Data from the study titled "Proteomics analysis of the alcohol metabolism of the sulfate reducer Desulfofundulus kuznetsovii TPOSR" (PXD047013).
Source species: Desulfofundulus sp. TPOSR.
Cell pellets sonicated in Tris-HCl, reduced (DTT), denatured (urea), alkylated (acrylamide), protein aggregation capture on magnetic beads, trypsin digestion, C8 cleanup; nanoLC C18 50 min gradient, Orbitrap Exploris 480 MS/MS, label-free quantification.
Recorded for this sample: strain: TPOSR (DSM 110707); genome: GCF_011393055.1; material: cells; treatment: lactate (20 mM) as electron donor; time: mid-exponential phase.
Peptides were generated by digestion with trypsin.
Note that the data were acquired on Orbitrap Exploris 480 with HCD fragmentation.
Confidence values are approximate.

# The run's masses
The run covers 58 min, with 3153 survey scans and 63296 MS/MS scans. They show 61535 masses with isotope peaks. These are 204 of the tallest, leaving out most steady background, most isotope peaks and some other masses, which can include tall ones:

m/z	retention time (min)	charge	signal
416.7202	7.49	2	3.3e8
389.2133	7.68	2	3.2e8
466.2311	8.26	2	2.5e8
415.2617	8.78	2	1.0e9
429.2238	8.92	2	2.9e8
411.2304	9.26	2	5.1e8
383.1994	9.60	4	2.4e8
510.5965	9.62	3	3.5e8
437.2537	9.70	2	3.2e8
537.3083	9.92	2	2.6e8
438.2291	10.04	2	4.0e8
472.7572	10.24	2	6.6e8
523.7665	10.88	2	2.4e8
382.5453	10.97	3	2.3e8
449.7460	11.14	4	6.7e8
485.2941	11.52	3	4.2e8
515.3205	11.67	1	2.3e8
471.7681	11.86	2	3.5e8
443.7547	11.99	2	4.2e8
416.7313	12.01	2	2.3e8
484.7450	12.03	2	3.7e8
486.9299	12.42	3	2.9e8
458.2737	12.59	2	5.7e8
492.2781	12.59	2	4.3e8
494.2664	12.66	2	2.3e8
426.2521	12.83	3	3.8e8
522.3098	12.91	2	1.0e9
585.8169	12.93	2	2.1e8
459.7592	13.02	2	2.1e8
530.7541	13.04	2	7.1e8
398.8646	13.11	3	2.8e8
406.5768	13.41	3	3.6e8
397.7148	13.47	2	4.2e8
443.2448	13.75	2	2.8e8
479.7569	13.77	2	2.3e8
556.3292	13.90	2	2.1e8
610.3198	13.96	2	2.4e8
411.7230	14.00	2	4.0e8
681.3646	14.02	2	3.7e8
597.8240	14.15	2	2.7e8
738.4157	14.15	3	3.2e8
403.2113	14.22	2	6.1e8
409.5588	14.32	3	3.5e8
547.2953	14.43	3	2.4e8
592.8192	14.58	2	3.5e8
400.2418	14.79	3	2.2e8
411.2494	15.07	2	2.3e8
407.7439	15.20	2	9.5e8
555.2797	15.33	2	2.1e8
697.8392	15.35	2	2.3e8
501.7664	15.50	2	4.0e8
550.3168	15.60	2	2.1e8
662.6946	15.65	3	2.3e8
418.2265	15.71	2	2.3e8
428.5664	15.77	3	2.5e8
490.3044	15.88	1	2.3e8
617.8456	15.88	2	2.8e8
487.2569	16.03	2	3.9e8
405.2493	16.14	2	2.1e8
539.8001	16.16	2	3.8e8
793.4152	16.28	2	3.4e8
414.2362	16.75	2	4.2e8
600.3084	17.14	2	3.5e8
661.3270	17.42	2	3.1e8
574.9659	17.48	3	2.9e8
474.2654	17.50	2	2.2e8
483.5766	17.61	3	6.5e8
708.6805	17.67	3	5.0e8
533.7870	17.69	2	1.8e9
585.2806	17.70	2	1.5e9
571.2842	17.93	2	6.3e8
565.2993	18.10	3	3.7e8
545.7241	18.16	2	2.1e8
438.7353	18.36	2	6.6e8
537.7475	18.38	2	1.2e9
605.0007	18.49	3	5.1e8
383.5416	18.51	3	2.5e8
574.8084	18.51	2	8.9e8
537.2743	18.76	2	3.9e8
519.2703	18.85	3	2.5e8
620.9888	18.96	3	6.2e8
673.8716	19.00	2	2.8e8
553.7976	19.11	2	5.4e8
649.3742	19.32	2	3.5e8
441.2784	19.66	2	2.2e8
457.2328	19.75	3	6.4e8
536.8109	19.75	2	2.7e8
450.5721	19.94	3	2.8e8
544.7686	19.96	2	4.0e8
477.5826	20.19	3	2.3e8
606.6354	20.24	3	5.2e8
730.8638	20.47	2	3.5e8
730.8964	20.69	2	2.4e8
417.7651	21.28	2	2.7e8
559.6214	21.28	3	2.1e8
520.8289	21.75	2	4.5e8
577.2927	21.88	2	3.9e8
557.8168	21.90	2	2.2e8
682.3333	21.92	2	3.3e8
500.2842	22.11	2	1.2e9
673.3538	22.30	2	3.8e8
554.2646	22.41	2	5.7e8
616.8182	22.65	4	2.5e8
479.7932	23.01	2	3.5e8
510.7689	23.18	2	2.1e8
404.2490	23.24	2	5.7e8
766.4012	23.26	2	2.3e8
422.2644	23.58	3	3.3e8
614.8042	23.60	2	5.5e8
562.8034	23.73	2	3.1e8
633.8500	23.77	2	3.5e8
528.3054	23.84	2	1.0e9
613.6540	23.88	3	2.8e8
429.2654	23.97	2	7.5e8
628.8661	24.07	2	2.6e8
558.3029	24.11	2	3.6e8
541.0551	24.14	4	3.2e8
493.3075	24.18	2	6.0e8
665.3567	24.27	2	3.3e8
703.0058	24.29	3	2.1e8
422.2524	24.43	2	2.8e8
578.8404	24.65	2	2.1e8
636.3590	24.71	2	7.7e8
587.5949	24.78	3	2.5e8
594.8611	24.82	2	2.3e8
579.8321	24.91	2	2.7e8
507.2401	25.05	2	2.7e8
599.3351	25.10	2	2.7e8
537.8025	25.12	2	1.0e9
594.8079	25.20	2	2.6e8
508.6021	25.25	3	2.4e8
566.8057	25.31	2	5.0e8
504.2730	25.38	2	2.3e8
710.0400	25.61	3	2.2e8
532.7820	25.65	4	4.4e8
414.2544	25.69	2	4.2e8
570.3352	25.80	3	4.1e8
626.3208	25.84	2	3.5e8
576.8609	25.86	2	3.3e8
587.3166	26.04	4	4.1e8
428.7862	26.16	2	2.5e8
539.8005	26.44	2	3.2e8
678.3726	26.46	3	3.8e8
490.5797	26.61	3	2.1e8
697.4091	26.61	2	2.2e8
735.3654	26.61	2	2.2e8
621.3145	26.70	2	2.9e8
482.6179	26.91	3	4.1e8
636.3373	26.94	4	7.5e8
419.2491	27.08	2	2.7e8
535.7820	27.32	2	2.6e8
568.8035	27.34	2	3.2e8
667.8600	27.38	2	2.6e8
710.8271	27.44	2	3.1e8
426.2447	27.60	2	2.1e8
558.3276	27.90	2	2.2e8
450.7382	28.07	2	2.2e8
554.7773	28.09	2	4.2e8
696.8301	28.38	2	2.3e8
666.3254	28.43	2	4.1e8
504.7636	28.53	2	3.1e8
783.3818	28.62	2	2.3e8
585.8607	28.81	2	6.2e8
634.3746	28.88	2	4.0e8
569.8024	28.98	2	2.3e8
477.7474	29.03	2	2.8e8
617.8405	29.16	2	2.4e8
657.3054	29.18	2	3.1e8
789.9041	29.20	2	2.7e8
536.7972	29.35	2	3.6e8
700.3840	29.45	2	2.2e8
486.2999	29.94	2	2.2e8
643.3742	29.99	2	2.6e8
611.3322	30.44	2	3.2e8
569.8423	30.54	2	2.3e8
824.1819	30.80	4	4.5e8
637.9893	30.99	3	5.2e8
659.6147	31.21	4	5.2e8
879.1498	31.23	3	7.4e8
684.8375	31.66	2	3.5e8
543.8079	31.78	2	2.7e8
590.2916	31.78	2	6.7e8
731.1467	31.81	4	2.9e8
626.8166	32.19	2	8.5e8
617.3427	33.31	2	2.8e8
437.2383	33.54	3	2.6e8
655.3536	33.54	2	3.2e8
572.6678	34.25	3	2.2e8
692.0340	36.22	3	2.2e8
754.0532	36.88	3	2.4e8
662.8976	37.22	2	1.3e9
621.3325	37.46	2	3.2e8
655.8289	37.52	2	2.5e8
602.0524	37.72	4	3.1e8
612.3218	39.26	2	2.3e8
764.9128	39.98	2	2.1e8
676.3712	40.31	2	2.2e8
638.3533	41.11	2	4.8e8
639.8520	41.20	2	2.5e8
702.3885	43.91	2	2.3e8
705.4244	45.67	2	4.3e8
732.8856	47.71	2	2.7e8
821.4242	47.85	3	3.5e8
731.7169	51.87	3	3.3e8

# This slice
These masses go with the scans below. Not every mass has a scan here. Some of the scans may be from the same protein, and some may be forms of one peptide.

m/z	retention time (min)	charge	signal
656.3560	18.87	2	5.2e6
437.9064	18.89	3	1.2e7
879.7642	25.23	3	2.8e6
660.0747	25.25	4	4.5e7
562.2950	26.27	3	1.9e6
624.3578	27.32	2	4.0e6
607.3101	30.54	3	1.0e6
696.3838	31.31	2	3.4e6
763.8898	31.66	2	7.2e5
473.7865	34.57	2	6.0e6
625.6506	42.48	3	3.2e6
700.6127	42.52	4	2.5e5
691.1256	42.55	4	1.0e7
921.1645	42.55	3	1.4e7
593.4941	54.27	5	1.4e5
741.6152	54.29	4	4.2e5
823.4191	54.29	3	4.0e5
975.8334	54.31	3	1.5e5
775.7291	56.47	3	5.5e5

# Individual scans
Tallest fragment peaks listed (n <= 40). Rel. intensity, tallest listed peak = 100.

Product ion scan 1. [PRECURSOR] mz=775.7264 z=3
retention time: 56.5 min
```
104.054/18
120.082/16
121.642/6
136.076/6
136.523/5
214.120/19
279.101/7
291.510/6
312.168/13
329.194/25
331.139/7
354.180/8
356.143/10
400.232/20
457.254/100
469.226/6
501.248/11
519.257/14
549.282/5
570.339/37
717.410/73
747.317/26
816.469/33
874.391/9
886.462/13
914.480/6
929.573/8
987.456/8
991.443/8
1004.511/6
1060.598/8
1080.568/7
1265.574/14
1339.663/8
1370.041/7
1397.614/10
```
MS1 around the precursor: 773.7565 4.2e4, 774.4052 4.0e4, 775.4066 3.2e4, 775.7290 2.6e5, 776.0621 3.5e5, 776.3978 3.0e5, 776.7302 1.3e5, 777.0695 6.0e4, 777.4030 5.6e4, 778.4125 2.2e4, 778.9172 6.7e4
Peptide: VNFSAPEEIYDMLVFIGAPGR
Assignment confidence: high, 99%
Source protein: Fructose-1,6-bisphosphate aldolase/phosphatase (fbp, A0A1M6EZI1, Desulfofundulus thermosubterraneus)
Labelled peaks:
mz,ion
104.054,Imm-M
120.082,Imm-F
136.076,Imm-Y
214.120,b2+
312.168,y3-NH3+
329.194,y3+
400.232,y4+
457.254,y5+
501.248,b5-H2O+
519.257,b5+
570.339,y6+
717.410,y7+
747.317,internal PEEIYD
816.469,y8+
874.391,b8+
1060.598,y10+
1265.574,b11+

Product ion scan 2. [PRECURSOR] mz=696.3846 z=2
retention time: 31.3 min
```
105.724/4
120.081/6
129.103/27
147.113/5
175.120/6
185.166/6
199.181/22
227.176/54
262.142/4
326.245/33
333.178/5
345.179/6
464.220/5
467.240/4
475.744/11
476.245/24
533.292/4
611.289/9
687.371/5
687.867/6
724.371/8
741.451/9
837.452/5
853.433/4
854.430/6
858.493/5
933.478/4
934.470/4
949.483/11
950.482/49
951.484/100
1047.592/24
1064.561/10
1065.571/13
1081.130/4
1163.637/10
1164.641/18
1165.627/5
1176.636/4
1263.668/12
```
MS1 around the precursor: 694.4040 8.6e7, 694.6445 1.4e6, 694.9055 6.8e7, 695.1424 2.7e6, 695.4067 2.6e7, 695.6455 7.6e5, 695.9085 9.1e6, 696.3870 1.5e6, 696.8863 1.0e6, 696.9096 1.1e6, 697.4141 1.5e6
Peptide: KSEPIIIFMADK
Assignment confidence: high, 99%
Source protein: Fructose-1,6-bisphosphate aldolase/phosphatase (fbp, A0A1M6EZI1, Desulfofundulus thermosubterraneus)
Labelled peaks:
mz,ion
120.081,Imm-F
129.103,y1-H2O+
147.113,y1+
262.142,y2+
333.178,y3+
345.179,b3+
464.220,y4+
611.289,y5+
687.867,prec-NH3++
724.371,y6+
837.452,y7+
1047.592,y9+
1176.636,y10+
1263.668,y11+

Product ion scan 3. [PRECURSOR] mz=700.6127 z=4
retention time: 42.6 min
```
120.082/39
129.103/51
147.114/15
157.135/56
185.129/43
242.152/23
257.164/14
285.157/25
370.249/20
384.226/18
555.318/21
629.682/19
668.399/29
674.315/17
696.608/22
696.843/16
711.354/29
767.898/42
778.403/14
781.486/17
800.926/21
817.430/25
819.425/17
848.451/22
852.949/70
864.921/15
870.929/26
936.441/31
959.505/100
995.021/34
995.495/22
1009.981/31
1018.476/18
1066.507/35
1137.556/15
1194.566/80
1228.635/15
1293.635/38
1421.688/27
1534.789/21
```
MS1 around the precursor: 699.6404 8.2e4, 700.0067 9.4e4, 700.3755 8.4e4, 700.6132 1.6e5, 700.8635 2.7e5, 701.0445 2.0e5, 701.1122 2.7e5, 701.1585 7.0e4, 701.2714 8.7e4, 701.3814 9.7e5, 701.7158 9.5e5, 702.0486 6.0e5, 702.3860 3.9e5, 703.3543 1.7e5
Peptide: KSEPIIIFMADKTEPGAWNLPLYK with a calcium ion in place of two protons (+37.947 Da); the site is not settled
Assignment confidence: low, 40%
Source protein: Fructose-1,6-bisphosphate aldolase/phosphatase (fbp, A0A1M6EZI1, Desulfofundulus thermosubterraneus), if the peptide is right
Labelled peaks:
mz,ion
120.082,Imm-F
129.103,y1-H2O+
147.114,y1+
555.318,b5+
668.399,b6+
711.354,y18+++
781.486,b7+
870.929,y15++
936.441,y16++
1009.981,y17++
1018.476,b18-NH3++
1066.507,y18++
1228.635,b11-NH3+

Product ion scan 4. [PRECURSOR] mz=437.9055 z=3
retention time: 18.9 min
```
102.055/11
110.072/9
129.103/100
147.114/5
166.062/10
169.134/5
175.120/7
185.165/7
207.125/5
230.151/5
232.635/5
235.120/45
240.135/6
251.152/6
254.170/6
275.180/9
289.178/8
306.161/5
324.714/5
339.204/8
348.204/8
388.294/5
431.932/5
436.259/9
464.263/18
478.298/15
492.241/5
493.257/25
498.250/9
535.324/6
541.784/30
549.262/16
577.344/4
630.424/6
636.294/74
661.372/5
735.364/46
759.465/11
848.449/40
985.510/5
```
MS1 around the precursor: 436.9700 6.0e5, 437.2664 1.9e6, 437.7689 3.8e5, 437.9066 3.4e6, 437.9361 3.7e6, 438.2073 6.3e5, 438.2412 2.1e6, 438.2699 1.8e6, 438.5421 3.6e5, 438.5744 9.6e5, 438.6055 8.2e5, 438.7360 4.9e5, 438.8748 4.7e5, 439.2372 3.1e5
Peptide: TKPHLVSGWMR
Assignment confidence: high, 99%
Source protein: Fructose-1,6-bisphosphate aldolase/phosphatase (fbp, A0A1M6EZI1, Desulfofundulus thermosubterraneus)
Labelled peaks:
mz,ion
110.072,Imm-H
175.120,y1+
207.125,internal PH-CO
230.151,b2+
232.635,b4++
235.120,internal PH
251.152,internal HL
289.178,b5++
306.161,y2+
348.204,internal PHL
464.263,b4+
492.241,y3+
493.257,y8++
541.784,y9++
549.262,y4+
577.344,b5+
636.294,y5+
735.364,y6+
848.449,y7+
985.510,y8+

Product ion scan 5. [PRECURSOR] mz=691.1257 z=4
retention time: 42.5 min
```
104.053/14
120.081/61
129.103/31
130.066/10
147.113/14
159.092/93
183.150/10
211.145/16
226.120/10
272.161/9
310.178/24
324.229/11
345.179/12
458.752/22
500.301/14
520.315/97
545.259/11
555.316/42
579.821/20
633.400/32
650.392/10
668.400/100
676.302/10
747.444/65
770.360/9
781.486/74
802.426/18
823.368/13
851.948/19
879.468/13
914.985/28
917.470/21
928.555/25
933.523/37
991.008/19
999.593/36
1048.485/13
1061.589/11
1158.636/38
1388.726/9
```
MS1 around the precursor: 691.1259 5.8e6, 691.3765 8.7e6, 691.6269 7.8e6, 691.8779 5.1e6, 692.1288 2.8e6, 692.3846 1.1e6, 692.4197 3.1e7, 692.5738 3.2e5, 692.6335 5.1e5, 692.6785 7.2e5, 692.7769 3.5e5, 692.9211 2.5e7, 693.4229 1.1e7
Peptide: KSEPIIIFMADKTEPGAWNLPLYK
Assignment confidence: high, 99%
Source protein: Fructose-1,6-bisphosphate aldolase/phosphatase (fbp, A0A1M6EZI1, Desulfofundulus thermosubterraneus)
Labelled peaks:
mz,ion
104.053,Imm-M
120.081,Imm-F
129.103,y1-H2O+
147.113,y1+
159.092,Imm-W
183.150,internal PI-CO
211.145,internal PI
226.120,internal PGA
310.178,y2+
324.229,internal PII
345.179,b3+
458.752,y7-NH3++
520.315,y4+
555.316,b5+
579.821,y10++
633.400,y5+
650.392,b6-H2O+
668.400,b6+
747.444,y6+
781.486,b7+
802.426,b14++
851.948,y15++
879.468,b16++
914.985,b17++
917.470,y16++
928.555,b8+
933.523,y7+
991.008,y17++
1061.589,y9+
1158.636,y10+
1388.726,y12+

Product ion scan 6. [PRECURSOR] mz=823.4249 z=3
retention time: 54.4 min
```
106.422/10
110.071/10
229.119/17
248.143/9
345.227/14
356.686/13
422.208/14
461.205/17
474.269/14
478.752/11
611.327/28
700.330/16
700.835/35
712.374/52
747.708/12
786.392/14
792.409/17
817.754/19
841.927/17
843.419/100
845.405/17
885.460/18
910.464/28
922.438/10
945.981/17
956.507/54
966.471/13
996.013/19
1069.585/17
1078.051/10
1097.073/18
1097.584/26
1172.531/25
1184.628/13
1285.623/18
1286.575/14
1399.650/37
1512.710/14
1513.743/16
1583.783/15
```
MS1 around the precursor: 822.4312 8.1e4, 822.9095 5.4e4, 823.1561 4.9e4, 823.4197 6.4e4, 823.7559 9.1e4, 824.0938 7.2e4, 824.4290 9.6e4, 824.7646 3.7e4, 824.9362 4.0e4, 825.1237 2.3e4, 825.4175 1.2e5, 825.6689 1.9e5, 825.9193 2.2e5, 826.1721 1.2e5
Peptide: IDSYVAHVGDDINLIMTHELGR
Assignment confidence: fairly high, 90%
Source protein: Fructose-1,6-bisphosphate aldolase/phosphatase (fbp, A0A1M6EZI1, Desulfofundulus thermosubterraneus)
Labelled peaks:
mz,ion
110.071,Imm-H
229.119,b2+
345.227,y3+
356.686,y6++
422.208,y7++
461.205,b4-H2O+
474.269,y4+
478.752,y8++
611.327,y5+
700.330,b13++
712.374,y6+
786.392,b7+
792.409,y14++
841.927,y15++
843.419,y7+
885.460,b8+
910.464,y16++
945.981,y17++
956.507,y8+
1069.585,y9+
1172.531,b11+
1285.623,b12+
1399.650,b13+
1512.710,b14+
1583.783,y14+

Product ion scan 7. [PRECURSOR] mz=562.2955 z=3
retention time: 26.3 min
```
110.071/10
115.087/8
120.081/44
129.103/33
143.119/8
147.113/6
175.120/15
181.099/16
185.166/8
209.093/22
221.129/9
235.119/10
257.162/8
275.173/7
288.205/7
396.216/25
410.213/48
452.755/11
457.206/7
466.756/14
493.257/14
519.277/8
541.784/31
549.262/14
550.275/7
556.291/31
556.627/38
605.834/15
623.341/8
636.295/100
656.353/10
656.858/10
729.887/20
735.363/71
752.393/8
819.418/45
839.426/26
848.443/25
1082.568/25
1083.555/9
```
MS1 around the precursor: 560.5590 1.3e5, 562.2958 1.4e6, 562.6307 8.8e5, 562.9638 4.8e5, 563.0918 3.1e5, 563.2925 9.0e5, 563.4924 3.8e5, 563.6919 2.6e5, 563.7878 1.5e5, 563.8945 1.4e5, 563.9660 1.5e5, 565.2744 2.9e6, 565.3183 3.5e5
Compared with scan 4, this peptide measures about 373.17 Da heavier. Recurring here: that scan's y1+, y4+, y5+, y6+, y7+, y8++ and y9++.
Peptide: EPFTKPHLVSGWMR
Assignment confidence: high, 99%
Source protein: Fructose-1,6-bisphosphate aldolase/phosphatase (fbp, A0A1M6EZI1, Desulfofundulus thermosubterraneus)
Labelled peaks:
mz,ion
110.071,Imm-H
120.081,Imm-F
175.120,y1+
209.093,b2-H2O+
235.119,internal PH
410.213,b7-H2O++
457.206,b4-H2O+
466.756,b8-H2O++
493.257,y8++
519.277,y13+++
541.784,y9++
549.262,y4+
556.291,prec-H2O+++
556.627,prec-H2O+++ isotope
605.834,y10++
636.295,y5+
656.353,y11++
656.858,y11++ isotope
729.887,y12++
735.363,y6+
819.418,b7-H2O+
848.443,y7+
1082.568,y9+

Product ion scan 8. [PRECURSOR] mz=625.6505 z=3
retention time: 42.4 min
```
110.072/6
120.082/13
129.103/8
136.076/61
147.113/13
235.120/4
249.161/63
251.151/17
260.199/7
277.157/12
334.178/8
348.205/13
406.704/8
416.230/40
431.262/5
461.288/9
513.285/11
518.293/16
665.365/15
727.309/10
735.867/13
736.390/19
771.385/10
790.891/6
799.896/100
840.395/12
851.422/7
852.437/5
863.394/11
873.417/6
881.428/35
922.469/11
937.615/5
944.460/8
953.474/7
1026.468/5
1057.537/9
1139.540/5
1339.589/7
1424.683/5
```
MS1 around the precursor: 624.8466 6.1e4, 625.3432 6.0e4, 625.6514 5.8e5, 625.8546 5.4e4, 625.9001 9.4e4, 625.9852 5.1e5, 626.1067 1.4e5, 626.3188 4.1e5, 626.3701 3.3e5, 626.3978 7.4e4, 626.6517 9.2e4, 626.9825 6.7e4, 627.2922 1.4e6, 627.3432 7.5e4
Peptide: LYGAGQDLLADAFSGNIK with a sodium ion in place of a proton (+21.982 Da); the site is not settled
Assignment confidence: fairly high, 90%
Source protein: Fructose-1,6-bisphosphate aldolase/phosphatase (fbp, A0A1M6EZI1, Desulfofundulus thermosubterraneus)
Labelled peaks:
mz,ion
120.082,Imm-F
129.103,y1-H2O+
136.076,Imm-Y
147.113,y1+
249.161,a2+
260.199,y2+
277.157,b2+
334.178,b3+
431.262,y4+
518.293,y5+
665.365,y6+
727.309,b7+
735.867,y14++
771.385,y15++
790.891,y16-H2O++
799.896,y16++
840.395,b8+
851.422,y8+
881.428,y17++
922.469,y9+
953.474,b9+
1139.540,b11+

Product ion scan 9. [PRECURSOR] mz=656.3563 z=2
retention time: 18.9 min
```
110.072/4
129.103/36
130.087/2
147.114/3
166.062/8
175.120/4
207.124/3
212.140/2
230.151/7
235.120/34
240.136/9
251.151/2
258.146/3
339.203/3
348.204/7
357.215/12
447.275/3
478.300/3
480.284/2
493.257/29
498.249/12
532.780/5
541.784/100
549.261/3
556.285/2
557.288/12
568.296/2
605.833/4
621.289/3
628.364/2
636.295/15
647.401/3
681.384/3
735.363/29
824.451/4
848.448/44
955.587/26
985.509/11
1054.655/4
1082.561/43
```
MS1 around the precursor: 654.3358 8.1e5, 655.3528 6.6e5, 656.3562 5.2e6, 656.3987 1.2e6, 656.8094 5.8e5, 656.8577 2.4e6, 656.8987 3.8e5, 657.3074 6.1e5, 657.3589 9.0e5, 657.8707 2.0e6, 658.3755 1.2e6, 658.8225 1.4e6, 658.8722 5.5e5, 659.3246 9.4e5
The same neutral mass as scan 4, at another charge and at about the same time. The peaks in common include that scan's y1+, y4+, y5+, y6+, y7+, y8+, y8++ and y9++.
Peptide: TKPHLVSGWMR
Assignment confidence: high, 99%
Source protein: Fructose-1,6-bisphosphate aldolase/phosphatase (fbp, A0A1M6EZI1, Desulfofundulus thermosubterraneus)
Labelled peaks:
mz,ion
110.072,Imm-H
175.120,y1+
207.124,internal PH-CO
212.140,b2-H2O+
230.151,b2+
235.120,internal PH
251.151,internal HL
348.204,internal PHL
357.215,internal LVSG
447.275,internal PHLV
493.257,y8++
532.780,y9-H2O++
541.784,y9++
549.261,y4+
605.833,y10++
636.295,y5+
735.363,y6+
848.448,y7+
985.509,y8+
1082.561,y9+

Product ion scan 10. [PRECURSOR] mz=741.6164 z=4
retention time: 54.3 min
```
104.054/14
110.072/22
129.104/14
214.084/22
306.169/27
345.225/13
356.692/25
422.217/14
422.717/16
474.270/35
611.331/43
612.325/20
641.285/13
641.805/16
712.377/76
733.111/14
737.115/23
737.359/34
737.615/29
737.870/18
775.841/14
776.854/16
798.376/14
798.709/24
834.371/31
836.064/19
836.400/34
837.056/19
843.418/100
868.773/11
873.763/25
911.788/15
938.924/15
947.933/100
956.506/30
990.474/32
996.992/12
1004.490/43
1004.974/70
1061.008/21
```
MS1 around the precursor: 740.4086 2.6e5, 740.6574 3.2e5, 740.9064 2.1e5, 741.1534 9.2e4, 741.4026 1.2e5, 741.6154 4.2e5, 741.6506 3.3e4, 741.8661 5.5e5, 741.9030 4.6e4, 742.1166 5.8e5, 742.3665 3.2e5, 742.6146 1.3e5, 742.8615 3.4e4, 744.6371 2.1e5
Relative to scan 6, this peptide measures about 495.18 Da heavier. The two peak together, so the shorter may have broken off the longer in the ion source. The peaks in common include that scan's y3+, y4+, y5+, y6+, y6++, y7+, y7++ and y8+. Shifted by that mass, divided by the ion's charge: scan 6's b13++ to 947.933 (b18++ here).
Peptide: GSSLLIDSYVAHVGDDINLIMTHELGR and a calcium ion in place of two protons (+37.947 Da), position not fixed by the fragments
Assignment confidence: fairly high, 90%
Source protein: Fructose-1,6-bisphosphate aldolase/phosphatase (fbp, A0A1M6EZI1, Desulfofundulus thermosubterraneus)
Labelled peaks:
mz,ion
104.054,Imm-M
110.072,Imm-H
214.084,b3-H2O+
306.169,y5++
345.225,y3+
356.692,y6++
422.217,y7++
474.270,y4+
611.331,y5+
712.377,y6+
737.115,prec-H2O++++
737.359,prec-NH3++++
737.615,prec-NH3++++ isotope
737.870,prec-NH3++++ 2nd isotope
776.854,b15++
798.376,y21+++
798.709,y21+++ isotope
834.371,b16++
836.064,y22+++
836.400,y22+++ isotope
843.418,y7+
873.763,y23+++
938.924,b18-H2O++
947.933,b18++
956.506,y8+
1004.490,b19++
1061.008,b20++

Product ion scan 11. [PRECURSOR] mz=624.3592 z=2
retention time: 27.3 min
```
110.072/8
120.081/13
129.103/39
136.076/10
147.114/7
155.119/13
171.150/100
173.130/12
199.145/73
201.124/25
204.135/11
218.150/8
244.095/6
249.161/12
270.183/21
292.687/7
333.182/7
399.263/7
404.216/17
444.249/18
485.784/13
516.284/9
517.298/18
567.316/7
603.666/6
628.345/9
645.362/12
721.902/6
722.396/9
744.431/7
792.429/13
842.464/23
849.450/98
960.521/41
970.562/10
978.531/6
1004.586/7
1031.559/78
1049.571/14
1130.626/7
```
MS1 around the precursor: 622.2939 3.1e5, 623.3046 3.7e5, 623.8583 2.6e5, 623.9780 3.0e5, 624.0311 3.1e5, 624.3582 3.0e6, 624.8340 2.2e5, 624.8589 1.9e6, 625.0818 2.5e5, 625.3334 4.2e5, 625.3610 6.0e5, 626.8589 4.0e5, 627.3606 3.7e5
Peptide: VVALGFQLSEGK
Assignment confidence: low, 60%
Source protein: a variant or close relative of Fructose-1,6-bisphosphate aldolase/phosphatase (fbp, A0A1M6EZI1, Desulfofundulus thermosubterraneus), if the peptide is right
Labelled peaks:
mz,ion
120.081,Imm-F
129.103,y1-H2O+
147.114,y1+
171.150,a2+
173.130,internal LS-CO
199.145,b2+
201.124,internal LS
204.135,y2+
270.183,b3+
333.182,y3+
516.284,y10-H2O++
960.521,y9-H2O+
978.531,y9+
1031.559,y10-H2O+
1049.571,y10+
1130.626,y11-H2O+

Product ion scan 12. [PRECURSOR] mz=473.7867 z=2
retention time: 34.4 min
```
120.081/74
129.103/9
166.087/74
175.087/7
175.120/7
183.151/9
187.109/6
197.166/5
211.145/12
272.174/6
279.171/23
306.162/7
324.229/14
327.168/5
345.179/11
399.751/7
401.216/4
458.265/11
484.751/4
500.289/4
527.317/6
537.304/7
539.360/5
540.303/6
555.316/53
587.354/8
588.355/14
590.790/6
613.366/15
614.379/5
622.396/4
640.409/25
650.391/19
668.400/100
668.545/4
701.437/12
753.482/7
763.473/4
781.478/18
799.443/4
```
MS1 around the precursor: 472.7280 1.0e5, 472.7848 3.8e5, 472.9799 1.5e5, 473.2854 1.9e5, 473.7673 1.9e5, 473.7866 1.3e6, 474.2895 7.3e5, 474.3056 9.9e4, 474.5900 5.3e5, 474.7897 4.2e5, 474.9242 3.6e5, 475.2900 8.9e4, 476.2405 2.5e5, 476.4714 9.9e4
Compared with scan 5, this peptide measures about 1814.91 Da lighter. Shared peaks include scan 5's b3+, b5+, b6+ and b7+.
Peptide: KSEPIIIF
Assignment confidence: fairly high, 95%
Source protein: Fructose-1,6-bisphosphate aldolase/phosphatase (fbp, A0A1M6EZI1, Desulfofundulus thermosubterraneus)
Labelled peaks:
mz,ion
120.081,Imm-F
166.087,y1+
183.151,internal PI-CO
211.145,internal PI
279.171,y2+
324.229,internal PII
327.168,b3-H2O+
345.179,b3+
527.317,a5+
537.304,b5-H2O+
555.316,b5+
640.409,a6+
650.391,b6-H2O+
668.400,b6+
763.473,b7-H2O+
781.478,b7+

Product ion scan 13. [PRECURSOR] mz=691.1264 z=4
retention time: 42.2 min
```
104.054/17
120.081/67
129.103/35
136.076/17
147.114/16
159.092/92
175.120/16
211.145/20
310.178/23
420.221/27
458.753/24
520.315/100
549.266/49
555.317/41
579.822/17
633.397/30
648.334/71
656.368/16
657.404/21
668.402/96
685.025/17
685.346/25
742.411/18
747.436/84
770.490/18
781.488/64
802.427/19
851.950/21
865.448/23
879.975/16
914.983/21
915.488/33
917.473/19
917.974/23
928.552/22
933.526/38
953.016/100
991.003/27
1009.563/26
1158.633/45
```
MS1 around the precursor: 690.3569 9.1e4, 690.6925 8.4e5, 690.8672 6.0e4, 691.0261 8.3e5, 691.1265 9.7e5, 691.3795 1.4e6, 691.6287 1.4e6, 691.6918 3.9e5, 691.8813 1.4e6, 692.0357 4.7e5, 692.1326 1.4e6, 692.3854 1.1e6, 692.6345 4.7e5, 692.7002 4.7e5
Same precursor as scan 5 and at about the same time. Recurring here: scan 5's y5+, y6+, y7+, y10+, y10++, y15++, y16++ and y17++.
Peptide: KSEPIIIFMADKTEPGAWNLPLYK
Assignment confidence: high, 99%
Source protein: Fructose-1,6-bisphosphate aldolase/phosphatase (fbp, A0A1M6EZI1, Desulfofundulus thermosubterraneus)
Labelled peaks:
mz,ion
104.054,Imm-M
120.081,Imm-F
129.103,y1-H2O+
136.076,Imm-Y
147.114,y1+
159.092,Imm-W
211.145,internal PI
310.178,y2+
458.753,y7-NH3++
520.315,y4+
555.317,b5+
579.822,y10++
633.397,y5+
668.402,b6+
747.436,y6+
781.488,b7+
802.427,b14++
851.950,y15++
914.983,b17++
915.488,b17++ isotope
917.473,y16++
917.974,y16++ isotope
928.552,b8+
933.526,y7+
991.003,y17++
1158.633,y10+
Likely interfering peptide: VLAEKDPGKLPWGELGVDIVVESTGR [z=4] - y1+ 175.120, y4+ 420.221, y5+ 549.266, y6+ 648.334, b6+ 656.368

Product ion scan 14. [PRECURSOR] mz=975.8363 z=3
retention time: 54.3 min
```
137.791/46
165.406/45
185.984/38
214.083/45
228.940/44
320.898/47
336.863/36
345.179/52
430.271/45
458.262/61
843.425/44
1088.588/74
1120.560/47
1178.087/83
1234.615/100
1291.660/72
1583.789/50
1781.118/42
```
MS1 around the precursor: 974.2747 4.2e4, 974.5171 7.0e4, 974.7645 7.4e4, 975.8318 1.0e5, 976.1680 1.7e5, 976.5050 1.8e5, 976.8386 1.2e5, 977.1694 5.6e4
Peptide: GSSLLIDSYVAHVGDDINLIMTHELGR
Assignment confidence: low, 60%
Source protein: Fructose-1,6-bisphosphate aldolase/phosphatase (fbp, A0A1M6EZI1, Desulfofundulus thermosubterraneus), if the peptide is right
Labelled peaks:
mz,ion
214.083,b3-H2O+
345.179,b4+
458.262,b5+
843.425,y7+
1120.560,y20++
1178.087,y21++
1234.615,y22++
1583.789,y14+

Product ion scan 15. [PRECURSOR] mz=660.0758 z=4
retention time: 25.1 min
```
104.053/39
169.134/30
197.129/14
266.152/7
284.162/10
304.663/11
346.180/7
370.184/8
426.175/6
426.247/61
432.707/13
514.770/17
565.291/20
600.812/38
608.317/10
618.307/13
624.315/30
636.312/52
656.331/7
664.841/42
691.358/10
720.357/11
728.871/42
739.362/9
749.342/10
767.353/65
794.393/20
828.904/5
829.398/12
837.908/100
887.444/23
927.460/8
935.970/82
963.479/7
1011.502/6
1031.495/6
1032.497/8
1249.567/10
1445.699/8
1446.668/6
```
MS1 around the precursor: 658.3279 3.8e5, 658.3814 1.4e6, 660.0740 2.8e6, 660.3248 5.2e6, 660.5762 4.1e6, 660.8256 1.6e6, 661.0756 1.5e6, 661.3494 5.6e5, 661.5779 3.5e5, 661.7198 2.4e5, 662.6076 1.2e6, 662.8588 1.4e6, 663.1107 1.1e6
Peptide: GSHSGPLMPVSMQQATPSRFDGPPR
Assignment confidence: high, 99%
Source protein: Fructose-1,6-bisphosphate aldolase/phosphatase (fbp, A0A1M6EZI1, Desulfofundulus thermosubterraneus)
Labelled peaks:
mz,ion
104.053,Imm-M
169.134,internal PV-CO
197.129,internal PV
266.152,internal PVS-H2O
284.162,internal PVS
426.175,b5+
426.247,y4+
432.707,b9++
514.770,y9++
565.291,y10++
600.812,y11++
608.317,a7+
618.307,b7-H2O+
624.315,y17+++
636.312,b7+
656.331,y12-NH3++
664.841,y12++
720.357,y13-NH3++
728.871,y13++
739.362,a8+
749.342,b8-H2O+
767.353,b8+
794.393,y14++
828.904,y15-H2O++
829.398,y15-NH3++
837.908,y15++
887.444,y16++
927.460,y17-NH3++
935.970,y17++
963.479,b10+
1011.502,y9-NH3+
1032.497,b11-H2O+

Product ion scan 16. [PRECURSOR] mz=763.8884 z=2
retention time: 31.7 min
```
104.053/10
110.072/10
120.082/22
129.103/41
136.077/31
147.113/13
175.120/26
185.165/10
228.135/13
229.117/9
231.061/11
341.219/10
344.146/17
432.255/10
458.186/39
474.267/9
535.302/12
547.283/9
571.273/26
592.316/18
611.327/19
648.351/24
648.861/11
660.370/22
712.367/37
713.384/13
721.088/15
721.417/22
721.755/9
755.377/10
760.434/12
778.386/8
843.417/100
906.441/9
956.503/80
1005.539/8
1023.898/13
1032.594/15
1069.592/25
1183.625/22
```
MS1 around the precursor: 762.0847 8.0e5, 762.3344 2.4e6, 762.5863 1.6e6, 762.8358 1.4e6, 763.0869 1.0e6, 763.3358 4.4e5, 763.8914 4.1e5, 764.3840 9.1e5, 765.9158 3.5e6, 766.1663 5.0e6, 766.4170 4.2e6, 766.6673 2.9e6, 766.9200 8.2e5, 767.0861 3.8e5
Compared with scan 6, this peptide measures about 941.49 Da lighter. Recurring here: that scan's y4+, y5+, y6+, y7+, y8+ and y9+.
Peptide: DDINLIMTHELGR
Assignment confidence: high, 99%
Source protein: Fructose-1,6-bisphosphate aldolase/phosphatase (fbp, A0A1M6EZI1, Desulfofundulus thermosubterraneus)
Labelled peaks:
mz,ion
104.053,Imm-M
110.072,Imm-H
175.120,y1+
228.135,internal IN
229.117,internal DI
231.061,b2+
341.219,internal INL
344.146,b3+
458.186,b4+
474.267,y4+
535.302,y9++
571.273,b5+
592.316,y10++
611.327,y5+
648.861,y11++
712.367,y6+
755.377,prec-NH3++
843.417,y7+
956.503,y8+
1069.592,y9+
1183.625,y10+

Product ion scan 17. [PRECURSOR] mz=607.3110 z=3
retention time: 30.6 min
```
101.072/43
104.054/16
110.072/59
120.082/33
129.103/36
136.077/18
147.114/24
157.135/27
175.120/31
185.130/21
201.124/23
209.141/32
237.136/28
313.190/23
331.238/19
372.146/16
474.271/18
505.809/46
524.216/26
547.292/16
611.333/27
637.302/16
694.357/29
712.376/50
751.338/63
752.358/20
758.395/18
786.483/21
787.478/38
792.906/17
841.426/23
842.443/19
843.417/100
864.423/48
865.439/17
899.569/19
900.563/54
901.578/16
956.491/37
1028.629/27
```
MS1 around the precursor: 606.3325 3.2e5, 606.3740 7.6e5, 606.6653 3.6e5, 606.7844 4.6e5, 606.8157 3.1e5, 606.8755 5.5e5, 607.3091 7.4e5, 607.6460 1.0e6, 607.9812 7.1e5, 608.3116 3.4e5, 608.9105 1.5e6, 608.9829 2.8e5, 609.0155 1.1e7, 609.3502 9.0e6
Against scan 16, this peptide measures about 293.15 Da heavier. The peaks in common include scan 16's y1+, y4+, y5+, y6+, y7+ and y8+. Shifted by that mass: scan 16's b2+ to 524.216 (b5+ here), b3+ to 637.302 (b6+ here), b4+ to 751.338 (b7+ here), b5+ to 864.423 (b8+ here).
Peptide: HVGDDINLIMTHELGR
Assignment confidence: high, 99%
Source protein: Fructose-1,6-bisphosphate aldolase/phosphatase (fbp, A0A1M6EZI1, Desulfofundulus thermosubterraneus)
Labelled peaks:
mz,ion
104.054,Imm-M
110.072,Imm-H
175.120,y1+
209.141,a2+
237.136,b2+
474.271,y4+
524.216,b5+
611.333,y5+
637.302,b6+
694.357,y6-H2O+
712.376,y6+
751.338,b7+
843.417,y7+
864.423,b8+
956.491,y8+

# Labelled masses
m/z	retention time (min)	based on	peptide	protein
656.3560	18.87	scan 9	TKPHLVSGWMR	fbp
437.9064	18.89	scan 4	TKPHLVSGWMR	fbp
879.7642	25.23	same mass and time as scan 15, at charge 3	GSHSGPLMPVSMQQATPSRFDGPPR	fbp
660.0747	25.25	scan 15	GSHSGPLMPVSMQQATPSRFDGPPR	fbp
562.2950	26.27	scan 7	EPFTKPHLVSGWMR	fbp
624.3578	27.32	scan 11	VVALGFQLSEGK (uncertain)	a variant or close relative of fbp, if the peptide is right
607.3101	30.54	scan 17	HVGDDINLIMTHELGR	fbp
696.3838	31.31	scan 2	KSEPIIIFMADK	fbp
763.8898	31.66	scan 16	DDINLIMTHELGR	fbp
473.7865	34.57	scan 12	KSEPIIIF	fbp
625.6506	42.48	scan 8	LYGAGQDLLADAFSGNIK, carrying a sodium ion in place of a proton (+21.982 Da) at an undetermined site	fbp
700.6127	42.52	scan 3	KSEPIIIFMADKTEPGAWNLPLYK with a calcium ion in place of two protons (+37.947 Da); the site is not settled (only a guess)	fbp, if the peptide is right
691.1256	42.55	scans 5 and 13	KSEPIIIFMADKTEPGAWNLPLYK	fbp
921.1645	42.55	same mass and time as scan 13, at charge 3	KSEPIIIFMADKTEPGAWNLPLYK	fbp
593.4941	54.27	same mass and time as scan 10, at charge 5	GSSLLIDSYVAHVGDDINLIMTHELGR with a calcium ion in place of two protons (+37.947 Da); the site is not settled	fbp
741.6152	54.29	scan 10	GSSLLIDSYVAHVGDDINLIMTHELGR with a calcium ion in place of two protons (+37.947 Da) (unlocalised)	fbp
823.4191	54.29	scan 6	IDSYVAHVGDDINLIMTHELGR	fbp
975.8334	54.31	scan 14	GSSLLIDSYVAHVGDDINLIMTHELGR (uncertain)	fbp, if the peptide is right
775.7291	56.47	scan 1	VNFSAPEEIYDMLVFIGAPGR	fbp

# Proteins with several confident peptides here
- Scans 1, 2, 4, 5, 6, 7, 8, 9, 10, 12, 13, 15, 16 and 17: 12 peptides of Fructose-1,6-bisphosphate aldolase/phosphatase (fbp, A0A1M6EZI1, Desulfofundulus thermosubterraneus). These scans cover residues 37-63, 88-105, 120-143, 177-197 and 251-289 of its 364 residues. Scans 3, 11 and 14 may belong here too.